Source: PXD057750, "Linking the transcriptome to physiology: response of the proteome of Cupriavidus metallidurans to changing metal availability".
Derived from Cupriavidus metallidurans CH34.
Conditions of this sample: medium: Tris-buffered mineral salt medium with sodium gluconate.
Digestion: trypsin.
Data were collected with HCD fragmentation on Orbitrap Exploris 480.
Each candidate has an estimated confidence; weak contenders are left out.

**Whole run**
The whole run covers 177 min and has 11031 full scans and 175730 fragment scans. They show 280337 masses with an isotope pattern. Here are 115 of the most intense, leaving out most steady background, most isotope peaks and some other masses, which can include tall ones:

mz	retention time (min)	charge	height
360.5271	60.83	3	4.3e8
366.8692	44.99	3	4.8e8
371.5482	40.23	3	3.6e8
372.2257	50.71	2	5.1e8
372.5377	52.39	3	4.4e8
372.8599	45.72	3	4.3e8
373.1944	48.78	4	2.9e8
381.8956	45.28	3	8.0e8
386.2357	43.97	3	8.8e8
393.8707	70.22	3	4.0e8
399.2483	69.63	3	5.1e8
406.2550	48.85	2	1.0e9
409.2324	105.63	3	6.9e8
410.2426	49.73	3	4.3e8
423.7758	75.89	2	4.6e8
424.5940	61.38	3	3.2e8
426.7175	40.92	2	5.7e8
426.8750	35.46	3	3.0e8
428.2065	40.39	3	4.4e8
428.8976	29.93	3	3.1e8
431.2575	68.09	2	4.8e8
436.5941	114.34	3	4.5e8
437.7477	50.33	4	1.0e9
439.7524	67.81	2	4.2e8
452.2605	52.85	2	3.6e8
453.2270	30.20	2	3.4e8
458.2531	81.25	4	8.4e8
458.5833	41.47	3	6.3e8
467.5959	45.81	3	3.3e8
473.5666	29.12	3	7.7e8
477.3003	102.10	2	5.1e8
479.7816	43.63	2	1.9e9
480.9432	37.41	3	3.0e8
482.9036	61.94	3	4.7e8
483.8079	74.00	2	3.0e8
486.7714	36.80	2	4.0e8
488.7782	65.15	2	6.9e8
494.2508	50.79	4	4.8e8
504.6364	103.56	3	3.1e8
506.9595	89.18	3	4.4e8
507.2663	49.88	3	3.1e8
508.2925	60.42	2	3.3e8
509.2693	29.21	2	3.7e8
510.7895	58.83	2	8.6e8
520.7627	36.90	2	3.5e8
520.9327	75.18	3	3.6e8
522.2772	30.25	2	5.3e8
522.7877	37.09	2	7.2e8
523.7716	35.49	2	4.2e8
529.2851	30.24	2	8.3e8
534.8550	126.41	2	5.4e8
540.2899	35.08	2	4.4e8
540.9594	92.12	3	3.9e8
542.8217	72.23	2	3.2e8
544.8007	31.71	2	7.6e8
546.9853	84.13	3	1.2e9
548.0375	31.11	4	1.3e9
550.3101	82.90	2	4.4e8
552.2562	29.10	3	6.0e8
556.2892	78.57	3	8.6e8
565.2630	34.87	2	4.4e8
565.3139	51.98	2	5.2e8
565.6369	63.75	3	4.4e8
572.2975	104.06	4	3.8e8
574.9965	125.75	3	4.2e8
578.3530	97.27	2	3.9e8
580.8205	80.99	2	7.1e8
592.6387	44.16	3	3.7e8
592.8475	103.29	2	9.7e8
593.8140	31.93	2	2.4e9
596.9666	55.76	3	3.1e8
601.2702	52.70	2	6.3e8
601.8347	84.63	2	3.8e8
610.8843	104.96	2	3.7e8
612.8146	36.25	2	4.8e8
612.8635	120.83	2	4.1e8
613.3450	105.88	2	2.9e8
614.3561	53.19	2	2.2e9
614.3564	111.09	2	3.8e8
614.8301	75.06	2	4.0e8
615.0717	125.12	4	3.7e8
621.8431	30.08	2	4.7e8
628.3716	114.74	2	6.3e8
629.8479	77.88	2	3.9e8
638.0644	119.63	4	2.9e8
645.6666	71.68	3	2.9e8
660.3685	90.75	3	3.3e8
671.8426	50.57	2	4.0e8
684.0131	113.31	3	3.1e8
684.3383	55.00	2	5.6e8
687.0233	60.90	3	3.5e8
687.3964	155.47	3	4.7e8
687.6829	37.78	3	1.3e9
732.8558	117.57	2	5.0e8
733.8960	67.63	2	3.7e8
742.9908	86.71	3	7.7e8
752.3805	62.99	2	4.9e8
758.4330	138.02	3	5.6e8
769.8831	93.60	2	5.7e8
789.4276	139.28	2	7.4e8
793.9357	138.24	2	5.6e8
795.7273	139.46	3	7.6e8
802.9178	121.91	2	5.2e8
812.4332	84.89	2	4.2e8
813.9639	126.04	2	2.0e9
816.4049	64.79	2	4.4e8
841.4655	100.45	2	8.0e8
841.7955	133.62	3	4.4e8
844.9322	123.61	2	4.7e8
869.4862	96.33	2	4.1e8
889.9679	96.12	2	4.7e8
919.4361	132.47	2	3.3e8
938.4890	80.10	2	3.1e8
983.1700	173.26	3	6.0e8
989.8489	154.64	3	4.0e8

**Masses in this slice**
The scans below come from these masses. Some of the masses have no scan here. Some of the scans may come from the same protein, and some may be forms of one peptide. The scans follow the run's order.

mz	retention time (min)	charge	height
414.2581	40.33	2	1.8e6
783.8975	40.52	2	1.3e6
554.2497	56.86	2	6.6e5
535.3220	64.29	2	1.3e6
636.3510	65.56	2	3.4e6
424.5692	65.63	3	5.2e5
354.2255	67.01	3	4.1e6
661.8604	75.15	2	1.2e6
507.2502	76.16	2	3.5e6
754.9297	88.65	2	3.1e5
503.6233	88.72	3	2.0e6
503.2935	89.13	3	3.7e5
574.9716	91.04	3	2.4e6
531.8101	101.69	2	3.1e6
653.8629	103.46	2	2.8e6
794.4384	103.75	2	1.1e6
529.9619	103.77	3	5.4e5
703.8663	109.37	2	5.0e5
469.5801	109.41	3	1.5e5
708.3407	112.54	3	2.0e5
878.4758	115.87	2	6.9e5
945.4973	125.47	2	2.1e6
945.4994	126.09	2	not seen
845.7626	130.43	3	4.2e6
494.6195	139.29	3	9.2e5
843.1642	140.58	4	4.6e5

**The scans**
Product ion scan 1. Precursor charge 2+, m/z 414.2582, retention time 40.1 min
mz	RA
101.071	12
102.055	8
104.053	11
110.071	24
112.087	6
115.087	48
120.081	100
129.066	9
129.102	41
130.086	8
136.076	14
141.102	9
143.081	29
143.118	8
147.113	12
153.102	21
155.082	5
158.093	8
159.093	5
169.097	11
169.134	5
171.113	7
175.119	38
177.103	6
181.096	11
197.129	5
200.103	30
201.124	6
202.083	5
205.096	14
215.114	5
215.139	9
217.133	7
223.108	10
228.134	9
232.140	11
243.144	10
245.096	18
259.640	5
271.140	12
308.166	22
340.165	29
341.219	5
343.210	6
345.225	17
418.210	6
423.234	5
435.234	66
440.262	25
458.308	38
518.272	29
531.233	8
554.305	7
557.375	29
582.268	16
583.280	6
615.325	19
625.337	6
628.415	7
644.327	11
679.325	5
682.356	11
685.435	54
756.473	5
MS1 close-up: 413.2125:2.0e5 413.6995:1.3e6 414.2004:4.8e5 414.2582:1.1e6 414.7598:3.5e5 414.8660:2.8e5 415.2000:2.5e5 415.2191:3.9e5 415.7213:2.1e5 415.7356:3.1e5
Fragment ions:
y1 175.119
y2 232.140
y3 345.225
y4 458.308
y5 557.375
y6 628.415
y7 685.435
y8 756.473
b2 143.081
b3 200.103
b4 271.140
y1-NH3 158.093
y2-NH3 215.114
a2 115.087
a4 243.144
internal GAV 228.134
internal GAVL 341.219
immonium R-NH3 112.087
First choice: AAGAVLIGR
Confidence: firm

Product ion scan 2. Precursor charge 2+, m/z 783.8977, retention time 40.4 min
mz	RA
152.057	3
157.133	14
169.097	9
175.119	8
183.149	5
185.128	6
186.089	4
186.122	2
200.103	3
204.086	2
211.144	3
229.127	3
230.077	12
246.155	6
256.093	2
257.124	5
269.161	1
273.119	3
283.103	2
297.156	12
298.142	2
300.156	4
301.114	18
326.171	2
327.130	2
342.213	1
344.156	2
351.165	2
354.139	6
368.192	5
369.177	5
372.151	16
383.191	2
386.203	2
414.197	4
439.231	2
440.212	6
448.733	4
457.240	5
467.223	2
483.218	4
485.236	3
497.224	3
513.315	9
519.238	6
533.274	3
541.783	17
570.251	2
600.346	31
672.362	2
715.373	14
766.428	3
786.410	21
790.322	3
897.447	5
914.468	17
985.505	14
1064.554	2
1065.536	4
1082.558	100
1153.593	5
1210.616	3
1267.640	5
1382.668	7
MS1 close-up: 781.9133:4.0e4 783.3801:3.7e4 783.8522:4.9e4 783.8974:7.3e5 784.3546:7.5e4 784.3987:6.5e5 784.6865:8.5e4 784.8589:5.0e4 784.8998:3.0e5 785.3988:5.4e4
Fragment ions:
y1 175.119
y2 246.155
y5 513.315
y6 600.346
y7 715.373
y8 786.410
y9 914.468
y10 985.505
y11 1082.558
y11^2 541.783
y12 1153.593
y13 1210.616
y14 1267.640
y15 1382.668
b2 185.128
b3 300.156
b5 414.197
b6 485.236
y2-NH3 229.127
y9-NH3 897.447
y9-H2O^2 448.733
y11-H2O 1064.554
y11-NH3 1065.536
y11-NH3^2 533.274
b6-H2O 467.223
a2 157.133
a5 386.203
a6 457.240
internal AP 169.097
internal GGA 186.089
internal AQ 200.103
internal DGG 230.077
internal PAQ 297.156
internal DGGA 301.114
internal APAQ 368.192
internal PAQAD 483.218
internal PAQADS 570.251
First choice: ALDGGAPAQADSPAVAR
Confidence: firm

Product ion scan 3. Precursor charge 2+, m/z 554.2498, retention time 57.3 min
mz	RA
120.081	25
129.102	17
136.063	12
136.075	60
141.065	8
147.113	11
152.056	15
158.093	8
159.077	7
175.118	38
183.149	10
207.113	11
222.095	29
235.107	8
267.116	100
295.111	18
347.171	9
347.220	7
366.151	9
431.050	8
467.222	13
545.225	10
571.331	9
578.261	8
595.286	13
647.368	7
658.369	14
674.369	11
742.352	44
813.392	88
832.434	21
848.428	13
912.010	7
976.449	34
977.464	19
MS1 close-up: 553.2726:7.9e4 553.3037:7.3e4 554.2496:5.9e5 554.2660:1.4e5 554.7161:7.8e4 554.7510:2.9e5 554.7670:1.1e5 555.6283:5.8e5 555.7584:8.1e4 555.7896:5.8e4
Fragment ions:
y1 175.118
y3 467.222
y4 595.286
y5 742.352
y6 813.392
y7 976.449
b2 295.111
b3 366.151
y1-NH3 158.093
y4-NH3 578.261
a2 267.116
internal YA-CO 207.113
internal YA 235.107
internal AFQ 347.171
immonium F 120.081
immonium Y 136.075
First choice: MYAFQYER
Confidence: firm

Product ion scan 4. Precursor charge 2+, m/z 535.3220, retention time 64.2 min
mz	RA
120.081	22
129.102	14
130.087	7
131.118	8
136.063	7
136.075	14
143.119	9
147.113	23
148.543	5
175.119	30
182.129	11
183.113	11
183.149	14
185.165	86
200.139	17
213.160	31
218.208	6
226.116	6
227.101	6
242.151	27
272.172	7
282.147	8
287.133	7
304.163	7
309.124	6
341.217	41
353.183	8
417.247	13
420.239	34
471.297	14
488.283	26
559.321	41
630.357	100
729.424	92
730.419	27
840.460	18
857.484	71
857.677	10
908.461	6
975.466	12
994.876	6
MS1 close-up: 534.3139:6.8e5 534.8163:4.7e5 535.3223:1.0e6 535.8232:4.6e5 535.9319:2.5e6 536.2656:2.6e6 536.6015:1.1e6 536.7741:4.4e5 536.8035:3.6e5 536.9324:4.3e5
Fragment ions:
y1 175.119
y2 304.163
y3 417.247
y4 488.283
y5 559.321
y6 630.357
y7 729.424
y8 857.484
b2 213.160
b3 341.217
y2-NH3 287.133
y8-NH3 840.460
y8-H2O^2 420.239
a2 185.165
internal LQ 242.151
First choice: VLQVAAAIER
Confidence: firm

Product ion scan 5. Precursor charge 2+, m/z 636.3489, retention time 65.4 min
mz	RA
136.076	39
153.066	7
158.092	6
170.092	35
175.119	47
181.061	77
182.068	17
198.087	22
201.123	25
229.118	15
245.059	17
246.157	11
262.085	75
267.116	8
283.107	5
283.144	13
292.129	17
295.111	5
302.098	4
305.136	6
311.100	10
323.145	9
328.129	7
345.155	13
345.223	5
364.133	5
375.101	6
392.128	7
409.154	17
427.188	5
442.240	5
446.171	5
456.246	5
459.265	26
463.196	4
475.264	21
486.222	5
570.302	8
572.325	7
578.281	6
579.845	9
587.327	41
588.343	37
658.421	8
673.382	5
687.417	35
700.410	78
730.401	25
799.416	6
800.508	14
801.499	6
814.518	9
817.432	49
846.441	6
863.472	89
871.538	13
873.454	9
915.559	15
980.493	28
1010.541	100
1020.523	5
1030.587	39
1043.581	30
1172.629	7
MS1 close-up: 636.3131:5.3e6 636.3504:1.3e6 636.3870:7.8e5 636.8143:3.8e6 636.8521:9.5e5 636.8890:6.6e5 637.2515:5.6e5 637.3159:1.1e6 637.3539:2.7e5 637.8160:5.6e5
Fragment ions:
y1 175.119
y5 475.264
y6 588.343
y7 687.417
y8 800.508
y9 871.538
y11 1043.581
y12 1172.629
b2 229.118
y1-NH3 158.092
a2 201.123
First choice: VEGDALVIGAATR
Confidence: firm

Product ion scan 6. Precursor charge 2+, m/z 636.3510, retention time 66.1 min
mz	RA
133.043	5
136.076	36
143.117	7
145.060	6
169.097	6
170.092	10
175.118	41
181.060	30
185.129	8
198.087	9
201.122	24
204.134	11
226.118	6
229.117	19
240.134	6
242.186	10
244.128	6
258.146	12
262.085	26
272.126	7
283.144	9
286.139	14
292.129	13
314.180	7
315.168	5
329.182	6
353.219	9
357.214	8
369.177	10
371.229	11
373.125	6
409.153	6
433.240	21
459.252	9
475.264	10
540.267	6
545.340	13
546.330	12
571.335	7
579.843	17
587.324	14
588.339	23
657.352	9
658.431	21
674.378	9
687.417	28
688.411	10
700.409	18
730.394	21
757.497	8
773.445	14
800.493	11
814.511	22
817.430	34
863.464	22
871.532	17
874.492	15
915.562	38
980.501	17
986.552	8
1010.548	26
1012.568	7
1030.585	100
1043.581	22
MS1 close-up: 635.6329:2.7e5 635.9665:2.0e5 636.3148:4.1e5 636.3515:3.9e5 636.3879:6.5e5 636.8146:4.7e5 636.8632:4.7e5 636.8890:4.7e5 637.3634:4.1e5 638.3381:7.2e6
The same precursor as scan 5. Recurring here: that scan's b2, y1, y5, y6, y7, y8, y9 and y11.
Fragment ions:
y1 175.118
y5 475.264
y6 588.339
y7 687.417
y8 800.493
y9 871.532
y10 986.552
y11 1043.581
b2 229.117
b3 286.139
a2 201.122
a3 258.146
internal AAT-H2O 226.118
internal AAT 244.128
First choice: VEGDALVIGAATR
Confidence: firm

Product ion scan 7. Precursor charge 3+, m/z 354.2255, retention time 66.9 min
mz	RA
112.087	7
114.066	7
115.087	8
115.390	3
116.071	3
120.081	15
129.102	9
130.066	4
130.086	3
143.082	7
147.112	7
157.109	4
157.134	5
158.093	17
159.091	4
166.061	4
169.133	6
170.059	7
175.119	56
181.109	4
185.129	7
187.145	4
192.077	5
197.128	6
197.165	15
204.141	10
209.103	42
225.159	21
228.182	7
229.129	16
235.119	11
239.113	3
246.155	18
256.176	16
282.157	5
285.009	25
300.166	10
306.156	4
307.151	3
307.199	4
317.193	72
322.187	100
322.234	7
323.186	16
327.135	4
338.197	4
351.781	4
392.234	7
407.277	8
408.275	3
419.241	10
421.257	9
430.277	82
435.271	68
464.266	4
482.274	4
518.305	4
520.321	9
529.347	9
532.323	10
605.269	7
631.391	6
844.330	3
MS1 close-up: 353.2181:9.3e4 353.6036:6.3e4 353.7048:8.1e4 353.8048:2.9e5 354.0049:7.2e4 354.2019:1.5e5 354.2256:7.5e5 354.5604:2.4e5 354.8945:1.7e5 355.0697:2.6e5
Fragment ions:
y1 175.119
y2 246.155
y3 317.193
y4 430.277
y5 529.347
b2 209.103
b3 322.187
b4 435.271
b5 532.323
b6 631.391
y1-H2O 157.109
y1-NH3 158.093
y2-NH3 229.129
y3-NH3 300.166
a2 181.109
a4 407.277
internal AA-CO 115.087
internal AA 143.082
internal LA-CO 157.134
internal PV-CO 169.133
internal LA 185.129
internal PV 197.128
immonium R-NH3 112.087
First choice: AHLIPVLAAR
Confidence: firm

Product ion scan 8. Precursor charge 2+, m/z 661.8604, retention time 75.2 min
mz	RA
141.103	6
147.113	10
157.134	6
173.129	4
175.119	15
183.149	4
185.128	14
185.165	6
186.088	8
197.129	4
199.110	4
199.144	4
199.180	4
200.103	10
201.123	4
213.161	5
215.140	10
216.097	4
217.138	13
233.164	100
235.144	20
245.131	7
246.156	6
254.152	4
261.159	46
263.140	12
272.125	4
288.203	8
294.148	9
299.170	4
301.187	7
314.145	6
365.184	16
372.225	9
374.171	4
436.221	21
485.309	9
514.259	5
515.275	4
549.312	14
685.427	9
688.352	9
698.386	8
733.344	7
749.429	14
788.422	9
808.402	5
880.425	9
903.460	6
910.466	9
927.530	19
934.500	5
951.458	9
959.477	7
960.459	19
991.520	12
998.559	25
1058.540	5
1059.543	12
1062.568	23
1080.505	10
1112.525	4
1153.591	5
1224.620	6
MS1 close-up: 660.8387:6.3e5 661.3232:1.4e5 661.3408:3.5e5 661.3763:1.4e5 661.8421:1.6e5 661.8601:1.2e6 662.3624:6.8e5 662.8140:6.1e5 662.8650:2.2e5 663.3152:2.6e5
Fragment ions:
y1 147.113
y2 294.148
y3 365.184
y4 436.221
y5 549.312
y7 749.429
y9 934.500
y10 991.520
y11 1062.568
b2 261.159
y3-CH4SO 301.187
y4-CH4SO 372.225
y5-CH4SO 485.309
y7-CH4SO 685.427
y10-CH4SO 927.530
y11-CH4SO 998.559
a2 233.164
internal AGG 186.088
internal LAGG 299.170
internal AGGQ 314.145
First choice: FLAGGQSLLAAM(+15.99)K
Confidence: firm

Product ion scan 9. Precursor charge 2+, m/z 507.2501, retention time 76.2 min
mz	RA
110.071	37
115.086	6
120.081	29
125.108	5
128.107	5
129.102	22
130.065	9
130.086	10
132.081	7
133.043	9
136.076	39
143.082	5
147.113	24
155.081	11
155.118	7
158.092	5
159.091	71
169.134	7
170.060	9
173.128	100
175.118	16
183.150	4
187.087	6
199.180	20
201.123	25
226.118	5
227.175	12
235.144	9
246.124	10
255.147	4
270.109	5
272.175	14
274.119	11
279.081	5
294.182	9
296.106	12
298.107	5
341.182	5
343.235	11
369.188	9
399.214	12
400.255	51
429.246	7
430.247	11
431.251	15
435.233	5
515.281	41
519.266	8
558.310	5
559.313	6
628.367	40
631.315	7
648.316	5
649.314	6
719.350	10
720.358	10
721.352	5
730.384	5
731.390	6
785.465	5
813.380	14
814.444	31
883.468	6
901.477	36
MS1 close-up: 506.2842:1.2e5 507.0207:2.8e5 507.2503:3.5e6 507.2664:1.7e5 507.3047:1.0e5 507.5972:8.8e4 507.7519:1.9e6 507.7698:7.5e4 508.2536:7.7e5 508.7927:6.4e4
Fragment ions:
y1 147.113
y2 294.182
y7 813.380
b2 201.123
y1-H2O 129.102
y1-NH3 130.086
a2 173.128
immonium F 120.081
First choice: SIAADDFFK
Confidence: good
Apparently also in the isolation window: LSWIDGPVK [z=2] - y3 343.235, y4 400.255, y5 515.281, y6 628.367, y7 814.444, y8 901.477

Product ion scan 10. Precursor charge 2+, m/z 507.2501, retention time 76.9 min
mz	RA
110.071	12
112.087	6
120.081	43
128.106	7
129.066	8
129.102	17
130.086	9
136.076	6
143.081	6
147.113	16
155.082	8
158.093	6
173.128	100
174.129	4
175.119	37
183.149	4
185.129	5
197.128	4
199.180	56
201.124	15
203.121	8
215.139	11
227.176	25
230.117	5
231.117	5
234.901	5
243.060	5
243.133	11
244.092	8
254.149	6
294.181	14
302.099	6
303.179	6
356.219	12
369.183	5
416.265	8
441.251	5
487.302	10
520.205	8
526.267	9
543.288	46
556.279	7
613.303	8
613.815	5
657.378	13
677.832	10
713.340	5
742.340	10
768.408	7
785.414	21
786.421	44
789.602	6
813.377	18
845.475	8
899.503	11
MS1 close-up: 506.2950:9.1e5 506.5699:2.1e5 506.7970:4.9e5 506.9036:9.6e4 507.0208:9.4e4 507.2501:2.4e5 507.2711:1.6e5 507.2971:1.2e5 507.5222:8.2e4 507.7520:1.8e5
The same precursor as scan 9. The peaks in common include that scan's b2, y1, y2 and y7.
Fragment ions:
y1 147.113
y2 294.181
y3 441.251
y4 556.279
y6 742.340
y7 813.377
b2 201.124
y1-H2O 129.102
y1-NH3 130.086
b3-H2O 254.149
a2 173.128
internal ADD 302.099
immonium F 120.081
First choice: SIAADDFFK
Confidence: firm

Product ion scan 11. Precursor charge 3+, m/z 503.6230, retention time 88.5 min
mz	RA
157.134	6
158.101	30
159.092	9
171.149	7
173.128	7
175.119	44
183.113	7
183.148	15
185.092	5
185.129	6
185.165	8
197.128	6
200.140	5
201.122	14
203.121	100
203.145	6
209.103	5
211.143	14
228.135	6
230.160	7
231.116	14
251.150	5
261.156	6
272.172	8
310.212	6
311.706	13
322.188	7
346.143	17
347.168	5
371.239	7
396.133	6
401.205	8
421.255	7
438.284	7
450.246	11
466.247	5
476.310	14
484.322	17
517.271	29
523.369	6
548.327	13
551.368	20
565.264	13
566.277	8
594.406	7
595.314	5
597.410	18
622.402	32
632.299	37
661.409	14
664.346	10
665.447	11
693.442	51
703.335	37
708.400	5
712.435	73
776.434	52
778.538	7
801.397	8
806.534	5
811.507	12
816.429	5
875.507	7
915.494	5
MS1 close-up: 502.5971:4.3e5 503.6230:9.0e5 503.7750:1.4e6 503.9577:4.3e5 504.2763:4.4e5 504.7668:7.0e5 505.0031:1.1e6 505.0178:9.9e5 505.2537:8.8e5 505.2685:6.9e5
Fragment ions:
y1 175.119
y3 347.168
y5 517.271
y6 632.299
y7 703.335
y8 816.429
b4 438.284
b5 551.368
b6 622.402
b6^2 311.706
b7 693.442
b8 806.534
b4-NH3 421.255
a5 523.369
a6 594.406
a7 665.447
internal GIG 228.135
First choice: RIPALAALAN(+0.98)GIGDR
Confidence: firm

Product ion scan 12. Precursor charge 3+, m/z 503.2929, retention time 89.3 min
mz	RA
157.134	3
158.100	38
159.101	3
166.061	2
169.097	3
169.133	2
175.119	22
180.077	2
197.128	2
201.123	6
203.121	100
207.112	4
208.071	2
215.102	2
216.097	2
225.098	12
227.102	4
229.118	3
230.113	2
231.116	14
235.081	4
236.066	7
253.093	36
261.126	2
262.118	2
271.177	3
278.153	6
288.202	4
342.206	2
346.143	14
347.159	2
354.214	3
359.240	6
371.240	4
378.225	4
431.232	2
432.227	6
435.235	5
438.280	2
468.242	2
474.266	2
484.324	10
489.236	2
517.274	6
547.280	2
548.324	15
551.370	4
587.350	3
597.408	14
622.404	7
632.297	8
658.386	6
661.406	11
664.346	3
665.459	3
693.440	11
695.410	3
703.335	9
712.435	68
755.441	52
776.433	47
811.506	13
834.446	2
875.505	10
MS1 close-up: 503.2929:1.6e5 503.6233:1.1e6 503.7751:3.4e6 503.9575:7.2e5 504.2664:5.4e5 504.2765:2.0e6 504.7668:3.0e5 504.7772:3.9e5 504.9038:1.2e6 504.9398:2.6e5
Fragment ions:
y1 175.119
y5 517.274
b4 438.280
b5 551.370
b6 622.404
b7 693.440
b14-H2O^2 658.386
First choice: RIPALAALANGIGDR
Confidence: speculative
Apparently also in the isolation window: MVDIIM(+15.99)IR [z=2] - b2 231.116, y2 288.202, b3 346.143, y3 435.235, y4 548.324, y5 661.406, y6 776.433, y7 875.505

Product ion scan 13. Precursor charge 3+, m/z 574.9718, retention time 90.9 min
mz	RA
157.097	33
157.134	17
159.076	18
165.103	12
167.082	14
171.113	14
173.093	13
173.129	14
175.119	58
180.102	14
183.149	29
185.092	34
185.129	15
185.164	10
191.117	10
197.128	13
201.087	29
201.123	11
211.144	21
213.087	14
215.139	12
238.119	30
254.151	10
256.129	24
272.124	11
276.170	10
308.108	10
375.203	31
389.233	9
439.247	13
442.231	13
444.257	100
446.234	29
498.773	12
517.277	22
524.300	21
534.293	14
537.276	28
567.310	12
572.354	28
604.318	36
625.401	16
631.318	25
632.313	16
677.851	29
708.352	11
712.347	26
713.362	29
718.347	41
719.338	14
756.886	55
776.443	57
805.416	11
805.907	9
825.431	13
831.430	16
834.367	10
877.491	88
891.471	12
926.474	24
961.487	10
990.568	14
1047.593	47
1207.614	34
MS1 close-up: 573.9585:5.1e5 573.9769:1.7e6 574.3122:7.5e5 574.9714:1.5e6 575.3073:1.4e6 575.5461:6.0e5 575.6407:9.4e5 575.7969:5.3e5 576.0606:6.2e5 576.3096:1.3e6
Fragment ions:
y1 175.119
y4 444.257
y5 572.354
y7 776.443
y8 877.491
y8^2 439.247
y9 990.568
y10 1047.593
y10^2 524.300
y11 1207.614
y11^2 604.318
y12^2 677.851
y13^2 713.362
y14^2 756.886
y15^2 805.416
y15^3 537.276
b2 211.144
y3-H2O^2 165.103
b12-H2O^2 631.318
a2 183.149
internal PS-CO 157.097
internal SA 159.076
internal PS-H2O 167.082
internal GL 171.113
internal TA 173.093
internal PS 185.092
internal LT-H2O 197.128
internal LT 215.139
internal PSA-H2O 238.119
internal PSA 256.129
internal FK 276.170
internal FC(+57.02) 308.108
First choice: IPSAFC(+57.02)GLTGFKPTAR
Confidence: firm

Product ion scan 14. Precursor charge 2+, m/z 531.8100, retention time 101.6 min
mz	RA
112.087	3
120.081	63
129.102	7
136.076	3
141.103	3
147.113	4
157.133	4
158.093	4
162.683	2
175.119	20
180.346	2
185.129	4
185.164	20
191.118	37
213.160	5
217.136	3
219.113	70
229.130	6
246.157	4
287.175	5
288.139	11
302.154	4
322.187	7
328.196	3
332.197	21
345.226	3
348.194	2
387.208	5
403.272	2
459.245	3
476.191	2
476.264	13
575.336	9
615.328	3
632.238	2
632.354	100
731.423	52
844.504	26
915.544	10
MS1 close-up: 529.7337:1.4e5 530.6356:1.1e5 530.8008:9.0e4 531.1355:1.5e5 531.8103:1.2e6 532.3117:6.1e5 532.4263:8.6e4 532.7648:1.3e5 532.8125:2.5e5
Fragment ions:
y1 175.119
y2 246.157
y3 345.226
y4 476.264
y5 575.336
y6 632.354
y7 731.423
y8 844.504
y9 915.544
b2 219.113
b3 332.197
y1-NH3 158.093
y2-NH3 229.130
y3-NH3 328.196
y6-NH3 615.328
a2 191.118
internal AL-CO 157.133
internal AL 185.129
internal LV-CO 185.164
internal LV 213.160
internal GVM 288.139
internal MVA 302.154
internal VGVM 387.208
immonium R-NH3 112.087
immonium F 120.081
First choice: FALVGVMVAR
Confidence: firm

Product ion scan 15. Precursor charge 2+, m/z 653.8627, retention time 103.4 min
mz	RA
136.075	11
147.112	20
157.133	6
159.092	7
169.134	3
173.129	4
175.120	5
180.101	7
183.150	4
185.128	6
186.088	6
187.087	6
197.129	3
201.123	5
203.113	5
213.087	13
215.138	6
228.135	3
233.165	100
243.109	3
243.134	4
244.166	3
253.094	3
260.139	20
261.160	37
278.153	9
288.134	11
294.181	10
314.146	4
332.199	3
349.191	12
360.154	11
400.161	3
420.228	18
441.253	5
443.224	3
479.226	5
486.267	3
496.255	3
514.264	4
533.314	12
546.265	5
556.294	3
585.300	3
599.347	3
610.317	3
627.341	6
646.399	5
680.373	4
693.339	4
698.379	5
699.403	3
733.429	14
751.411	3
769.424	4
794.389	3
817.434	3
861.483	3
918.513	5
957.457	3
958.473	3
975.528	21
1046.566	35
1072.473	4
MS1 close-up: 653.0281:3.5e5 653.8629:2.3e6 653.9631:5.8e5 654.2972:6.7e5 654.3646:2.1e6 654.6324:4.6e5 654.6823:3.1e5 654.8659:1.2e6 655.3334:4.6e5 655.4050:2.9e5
Against scan 8, the neutral mass is about 16.00 Da lighter. The peaks in common include scan 8's b2 and y1. Moved by the same mass: that scan's y2 to 278.153, y3 to 349.191, y4 to 420.228, y5 to 533.314, y7 to 733.429.
Fragment ions:
y1 147.112
y2 278.153
y3 349.191
y4 420.228
y5 533.314
y6 646.399
y7 733.429
y8 861.483
y9 918.513
y10 975.528
y11 1046.566
b2 261.160
b3 332.199
b6-H2O 556.294
a2 233.165
internal LA-CO 157.133
internal SL-CO 173.129
internal LA 185.128
internal GQ 186.088
internal SL 201.123
internal GGQ 243.109
internal AGGQ 314.146
First choice: FLAGGQSLLAAMK
Confidence: firm

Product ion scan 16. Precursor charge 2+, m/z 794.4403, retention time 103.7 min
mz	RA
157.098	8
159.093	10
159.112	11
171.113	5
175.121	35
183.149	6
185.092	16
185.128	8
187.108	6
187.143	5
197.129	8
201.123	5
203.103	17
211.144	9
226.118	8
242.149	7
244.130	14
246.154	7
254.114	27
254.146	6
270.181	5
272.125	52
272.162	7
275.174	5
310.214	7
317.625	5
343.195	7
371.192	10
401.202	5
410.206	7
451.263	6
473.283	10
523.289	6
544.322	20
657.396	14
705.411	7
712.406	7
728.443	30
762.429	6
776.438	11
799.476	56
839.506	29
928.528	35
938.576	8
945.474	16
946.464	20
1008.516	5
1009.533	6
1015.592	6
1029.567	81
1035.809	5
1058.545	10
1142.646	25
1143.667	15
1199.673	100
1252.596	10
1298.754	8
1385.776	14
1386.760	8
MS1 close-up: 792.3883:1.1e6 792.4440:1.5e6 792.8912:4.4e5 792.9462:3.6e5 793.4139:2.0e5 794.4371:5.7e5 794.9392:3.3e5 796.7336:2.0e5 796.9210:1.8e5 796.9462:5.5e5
Fragment ions:
y1 175.121
y2 246.154
y4 473.283
y5 544.322
y6 657.396
y7 728.443
y8 799.476
y9 928.528
y10 1029.567
y11 1142.646
y12 1199.673
y13 1298.754
y14 1385.776
b2 203.103
b2-H2O 185.092
b3-H2O 272.125
b4-H2O 371.192
internal VG 157.098
internal SV-CO 159.112
internal GL 171.113
internal AL 185.128
internal SV 187.108
internal SVG-H2O 226.118
internal SVG 244.130
internal VGL 270.181
internal GLT 272.162
internal GLTE 401.202
First choice: TTSVGLTEAALANIAR
Confidence: firm

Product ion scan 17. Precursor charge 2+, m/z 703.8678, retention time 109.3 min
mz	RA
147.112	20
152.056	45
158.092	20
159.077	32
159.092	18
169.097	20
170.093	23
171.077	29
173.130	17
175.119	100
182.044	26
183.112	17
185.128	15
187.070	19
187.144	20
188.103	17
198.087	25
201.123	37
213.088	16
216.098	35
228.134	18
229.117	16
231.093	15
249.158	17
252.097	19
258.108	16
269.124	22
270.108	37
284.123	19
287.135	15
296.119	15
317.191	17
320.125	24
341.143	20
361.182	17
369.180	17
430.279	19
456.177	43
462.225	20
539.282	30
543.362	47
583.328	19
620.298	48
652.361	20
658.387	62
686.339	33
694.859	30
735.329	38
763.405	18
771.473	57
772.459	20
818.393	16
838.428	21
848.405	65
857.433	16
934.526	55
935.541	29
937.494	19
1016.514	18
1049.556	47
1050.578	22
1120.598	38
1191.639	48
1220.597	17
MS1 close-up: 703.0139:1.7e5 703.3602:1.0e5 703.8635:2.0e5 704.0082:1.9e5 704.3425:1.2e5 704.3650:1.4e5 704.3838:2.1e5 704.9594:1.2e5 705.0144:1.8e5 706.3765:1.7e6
Fragment ions:
y1 175.119
y3 317.191
y4 430.279
y5 543.362
y6 658.387
y7 771.473
y8 934.526
y9 1049.556
y10 1120.598
y11 1191.639
b2 216.098
b3 287.135
y1-NH3 158.092
b2-H2O 198.087
b3-H2O 269.124
b3-NH3 270.108
b4-NH3 341.143
b5-NH3 456.177
a2 188.103
parent-H2O^2 694.859
internal SA 159.077
internal LA 185.128
internal AD 187.070
internal ID-CO 201.123
internal ID 229.117
internal AAD 258.108
First choice: QSAADYIDLLAAR
Confidence: firm

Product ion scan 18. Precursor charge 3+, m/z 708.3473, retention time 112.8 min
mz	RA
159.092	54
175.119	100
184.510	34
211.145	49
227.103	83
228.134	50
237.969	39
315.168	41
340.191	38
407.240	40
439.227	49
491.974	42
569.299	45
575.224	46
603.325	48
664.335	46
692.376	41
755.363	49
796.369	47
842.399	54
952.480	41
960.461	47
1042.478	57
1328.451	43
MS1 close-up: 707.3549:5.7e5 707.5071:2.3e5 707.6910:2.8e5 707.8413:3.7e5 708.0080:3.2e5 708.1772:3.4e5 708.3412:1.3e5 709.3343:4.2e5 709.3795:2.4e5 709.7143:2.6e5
Fragment ions:
y1 175.119
y4 569.299
y5 755.363
y6 842.399
y8 1042.478
y11^2 664.335
b2 211.145
b3 340.191
b9 796.369
internal PE 227.103
internal GGL 228.134
immonium W 159.092
First choice: LPEIN(+0.98)GGGGLTAAESWAWHR
Confidence: good

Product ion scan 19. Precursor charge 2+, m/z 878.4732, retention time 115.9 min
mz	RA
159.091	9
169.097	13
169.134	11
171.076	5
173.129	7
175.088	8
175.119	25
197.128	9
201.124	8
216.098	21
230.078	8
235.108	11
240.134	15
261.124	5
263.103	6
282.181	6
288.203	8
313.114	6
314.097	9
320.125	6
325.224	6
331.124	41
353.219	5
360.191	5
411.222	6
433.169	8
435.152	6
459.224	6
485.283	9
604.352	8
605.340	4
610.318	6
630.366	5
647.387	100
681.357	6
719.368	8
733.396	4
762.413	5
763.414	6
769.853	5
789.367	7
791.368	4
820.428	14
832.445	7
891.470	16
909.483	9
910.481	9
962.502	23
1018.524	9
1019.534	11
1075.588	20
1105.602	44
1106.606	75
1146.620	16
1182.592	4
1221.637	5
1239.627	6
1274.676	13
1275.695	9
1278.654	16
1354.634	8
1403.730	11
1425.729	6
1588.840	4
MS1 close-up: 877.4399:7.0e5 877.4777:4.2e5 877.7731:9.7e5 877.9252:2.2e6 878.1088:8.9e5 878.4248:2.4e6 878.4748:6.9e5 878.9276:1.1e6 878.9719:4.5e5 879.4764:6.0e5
Fragment ions:
y1 175.119
y5 485.283
y7 733.396
y8 820.428
y9 891.470
y10 962.502
y11 1075.588
y12 1146.620
y13 1274.676
y14 1403.730
b2 169.097
b3 240.134
b4 353.219
b6 610.318
b7 681.357
a4 325.224
internal PAL 282.181
internal PALE 411.222
First choice: APALEQALAASFTPAAAR
Confidence: firm
Apparently also in the isolation window: TNDFGDPVFDPYVIR [z=2] - b2 216.098, y2 288.203, b3 331.124, y5 647.387, y6 762.413, y7 909.483, y9 1105.602

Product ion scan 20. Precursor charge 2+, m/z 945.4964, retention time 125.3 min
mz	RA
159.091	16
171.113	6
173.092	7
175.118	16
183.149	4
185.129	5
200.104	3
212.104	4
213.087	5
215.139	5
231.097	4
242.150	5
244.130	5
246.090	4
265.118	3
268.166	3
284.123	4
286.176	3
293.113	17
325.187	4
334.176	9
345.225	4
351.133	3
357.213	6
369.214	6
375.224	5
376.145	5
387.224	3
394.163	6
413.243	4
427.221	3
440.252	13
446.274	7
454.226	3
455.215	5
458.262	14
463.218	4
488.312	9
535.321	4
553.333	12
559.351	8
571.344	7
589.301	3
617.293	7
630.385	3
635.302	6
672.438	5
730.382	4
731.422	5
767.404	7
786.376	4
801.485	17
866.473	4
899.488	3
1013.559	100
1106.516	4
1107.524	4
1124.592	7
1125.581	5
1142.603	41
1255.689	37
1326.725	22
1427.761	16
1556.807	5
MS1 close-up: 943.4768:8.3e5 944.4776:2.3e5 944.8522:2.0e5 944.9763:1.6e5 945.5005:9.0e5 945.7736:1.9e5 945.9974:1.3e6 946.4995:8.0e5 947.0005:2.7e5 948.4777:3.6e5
Fragment ions:
y1 175.118
y3 345.225
y4 446.274
y5 559.351
y6 672.438
y7 801.485
y9 1013.559
y10 1142.603
y11 1255.689
y12 1326.725
y13 1427.761
y14 1556.807
b2 171.113
b3 334.176
b4 463.218
b6 635.302
y8-NH3 899.488
y10-H2O 1124.592
y10-NH3 1125.581
b6-H2O 617.293
b7-H2O 730.382
internal TA 173.092
internal AL 185.129
internal PD 213.087
internal IT 215.139
internal ET 231.097
internal YE-CO 265.118
internal TAL-H2O 268.166
internal TAL 286.176
internal YE 293.113
internal YET 394.163
internal LEPD 455.215
First choice: GLYETALEPDELITAVR
Confidence: firm

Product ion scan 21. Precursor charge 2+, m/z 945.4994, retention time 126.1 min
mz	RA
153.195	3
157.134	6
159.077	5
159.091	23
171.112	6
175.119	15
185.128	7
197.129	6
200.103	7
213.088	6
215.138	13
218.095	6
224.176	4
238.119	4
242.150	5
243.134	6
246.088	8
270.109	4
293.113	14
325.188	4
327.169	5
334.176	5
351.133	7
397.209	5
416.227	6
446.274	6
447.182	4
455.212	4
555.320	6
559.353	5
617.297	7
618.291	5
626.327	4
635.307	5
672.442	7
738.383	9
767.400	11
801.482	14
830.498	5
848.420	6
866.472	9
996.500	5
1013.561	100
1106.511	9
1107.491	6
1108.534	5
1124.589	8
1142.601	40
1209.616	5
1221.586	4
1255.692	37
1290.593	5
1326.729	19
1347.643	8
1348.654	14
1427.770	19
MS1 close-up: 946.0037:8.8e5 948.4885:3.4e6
Same precursor as scan 20. Shared peaks include scan 20's y5, y6, y7, y9, y10, y11, y12 and y13.
Fragment ions:
y1 175.119
y4 446.274
y5 559.353
y6 672.442
y7 801.482
y9 1013.561
y10 1142.601
y11 1255.692
y12 1326.729
y13 1427.770
b2 171.112
b3 334.176
b6 635.307
y10-H2O 1124.589
b6-H2O 617.297
internal AL-CO 157.134
internal AL 185.128
internal IT-H2O 197.129
internal PD 213.088
internal IT 215.138
internal LE 243.134
internal YE 293.113
internal LEPD 455.212
First choice: GLYETALEPDELITAVR
Confidence: firm

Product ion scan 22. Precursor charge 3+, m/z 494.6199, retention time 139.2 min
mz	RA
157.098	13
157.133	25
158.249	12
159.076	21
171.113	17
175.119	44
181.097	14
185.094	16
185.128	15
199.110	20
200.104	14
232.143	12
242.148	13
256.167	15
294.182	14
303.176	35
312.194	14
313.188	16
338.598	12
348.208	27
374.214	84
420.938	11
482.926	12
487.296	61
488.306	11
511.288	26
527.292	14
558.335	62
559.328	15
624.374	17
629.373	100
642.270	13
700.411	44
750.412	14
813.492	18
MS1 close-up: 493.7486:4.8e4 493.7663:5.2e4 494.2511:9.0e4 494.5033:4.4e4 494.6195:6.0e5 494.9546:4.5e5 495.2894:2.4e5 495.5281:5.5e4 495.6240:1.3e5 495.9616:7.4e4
Fragment ions:
y1 175.119
y2 232.143
y3 303.176
y4 374.214
y5 487.296
y6 558.335
y7 629.373
y8 700.411
y9 813.492
b2 159.076
internal IA-CO 157.133
internal PT-CO 171.113
internal PT-H2O 181.097
internal IA 185.128
internal PT 199.110
internal AQ 200.104
internal QL 242.148
internal LAA 256.167
internal PTI-H2O 294.182
internal PTI 312.194
internal IAQ 313.188
internal PTIAQ 511.288
internal PTIAQL 624.374
First choice: SAPTIAQLAAALAAGR
Confidence: firm

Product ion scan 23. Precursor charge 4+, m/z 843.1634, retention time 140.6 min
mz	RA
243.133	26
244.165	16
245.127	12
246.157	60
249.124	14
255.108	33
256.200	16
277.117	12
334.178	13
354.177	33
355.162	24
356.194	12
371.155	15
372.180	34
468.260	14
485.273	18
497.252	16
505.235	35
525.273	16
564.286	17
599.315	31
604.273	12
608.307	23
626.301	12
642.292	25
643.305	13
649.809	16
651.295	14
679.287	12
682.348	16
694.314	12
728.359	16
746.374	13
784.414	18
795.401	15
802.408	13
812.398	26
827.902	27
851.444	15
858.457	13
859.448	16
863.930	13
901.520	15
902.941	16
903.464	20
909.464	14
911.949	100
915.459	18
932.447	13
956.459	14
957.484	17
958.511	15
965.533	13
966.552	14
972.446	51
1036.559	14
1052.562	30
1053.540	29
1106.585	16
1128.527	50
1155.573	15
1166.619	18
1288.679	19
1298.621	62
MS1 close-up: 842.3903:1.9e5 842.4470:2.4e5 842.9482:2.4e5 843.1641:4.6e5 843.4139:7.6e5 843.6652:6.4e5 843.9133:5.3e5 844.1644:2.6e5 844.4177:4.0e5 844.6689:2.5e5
Fragment ions:
y2 246.157
y5 505.235
y6 642.292
y8 812.398
y9 972.446
y11 1128.527
y13 1298.621
y13^2 649.809
y17^2 827.902
y19^2 911.949
y19^3 608.307
b5 485.273
b6 599.315
b7 746.374
y19-H2O^2 902.941
b3-H2O 255.108
b4-H2O 354.177
b4-NH3 355.162
b7-H2O 728.359
b9-NH3 957.484
a3 245.127
First choice: NASVINFLDGC(+57.02)AATLPAGEGIGLGVC(+57.02)GLHGSDAR
Confidence: good

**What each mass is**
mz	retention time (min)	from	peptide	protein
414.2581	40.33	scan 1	AAGAVLIGR	gatA3
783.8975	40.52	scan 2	ALDGGAPAQADSPAVAR	gatA3
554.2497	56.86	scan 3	MYAFQYER	coxM
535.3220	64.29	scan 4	VLQVAAAIER	gatA3
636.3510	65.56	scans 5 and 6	VEGDALVIGAATR	coxM
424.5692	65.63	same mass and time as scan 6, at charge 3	VEGDALVIGAATR	coxM
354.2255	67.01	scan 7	AHLIPVLAAR	coxM
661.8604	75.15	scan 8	FLAGGQSLLAAM(+15.99)K	coxM
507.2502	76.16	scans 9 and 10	SIAADDFFK	coxM
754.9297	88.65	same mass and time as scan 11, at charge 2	RIPALAALAN(+0.98)GIGDR	coxM
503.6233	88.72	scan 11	RIPALAALAN(+0.98)GIGDR	coxM
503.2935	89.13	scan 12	RIPALAALANGIGDR (only a guess)	coxM, if the peptide is right
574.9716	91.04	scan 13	IPSAFC(+57.02)GLTGFKPTAR	gatA3
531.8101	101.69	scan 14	FALVGVMVAR	coxM
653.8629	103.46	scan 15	FLAGGQSLLAAMK	coxM
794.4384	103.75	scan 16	TTSVGLTEAALANIAR	gatA3
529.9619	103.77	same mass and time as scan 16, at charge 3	TTSVGLTEAALANIAR	gatA3
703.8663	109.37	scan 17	QSAADYIDLLAAR	gatA3
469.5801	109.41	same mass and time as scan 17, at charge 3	QSAADYIDLLAAR	gatA3
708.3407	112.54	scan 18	LPEIN(+0.98)GGGGLTAAESWAWHR	gatA3
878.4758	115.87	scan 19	APALEQALAASFTPAAAR	coxM
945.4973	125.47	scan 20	GLYETALEPDELITAVR	coxM
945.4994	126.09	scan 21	GLYETALEPDELITAVR	coxM
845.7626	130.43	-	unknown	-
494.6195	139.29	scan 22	SAPTIAQLAAALAAGR	gatA3
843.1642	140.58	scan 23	NASVINFLDGC(+57.02)AATLPAGEGIGLGVC(+57.02)GLHGSDAR	gatA3

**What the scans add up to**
- Scans 1, 2, 4, 13, 16, 17, 18, 22 and 23: 9 peptides of Amidase (gatA3, Q1LM20). These scans cover residues 2-33, 94-110, 113-121, 181-196, 291-310, 334-346 and 394-437 of its 440 residues.
- Scans 3, 5, 6, 7, 8, 9, 10, 11, 14, 15, 19, 20 and 21: 9 peptides of Carbon-monoxide dehydrogenase (Acceptor) (coxM, Q1LRH7). These scans cover residues 1-8, 27-39, 62-74, 87-101, 139-164, 183-192, 211-228 and 249-258 of its 266 residues. Scan 12 may belong here too.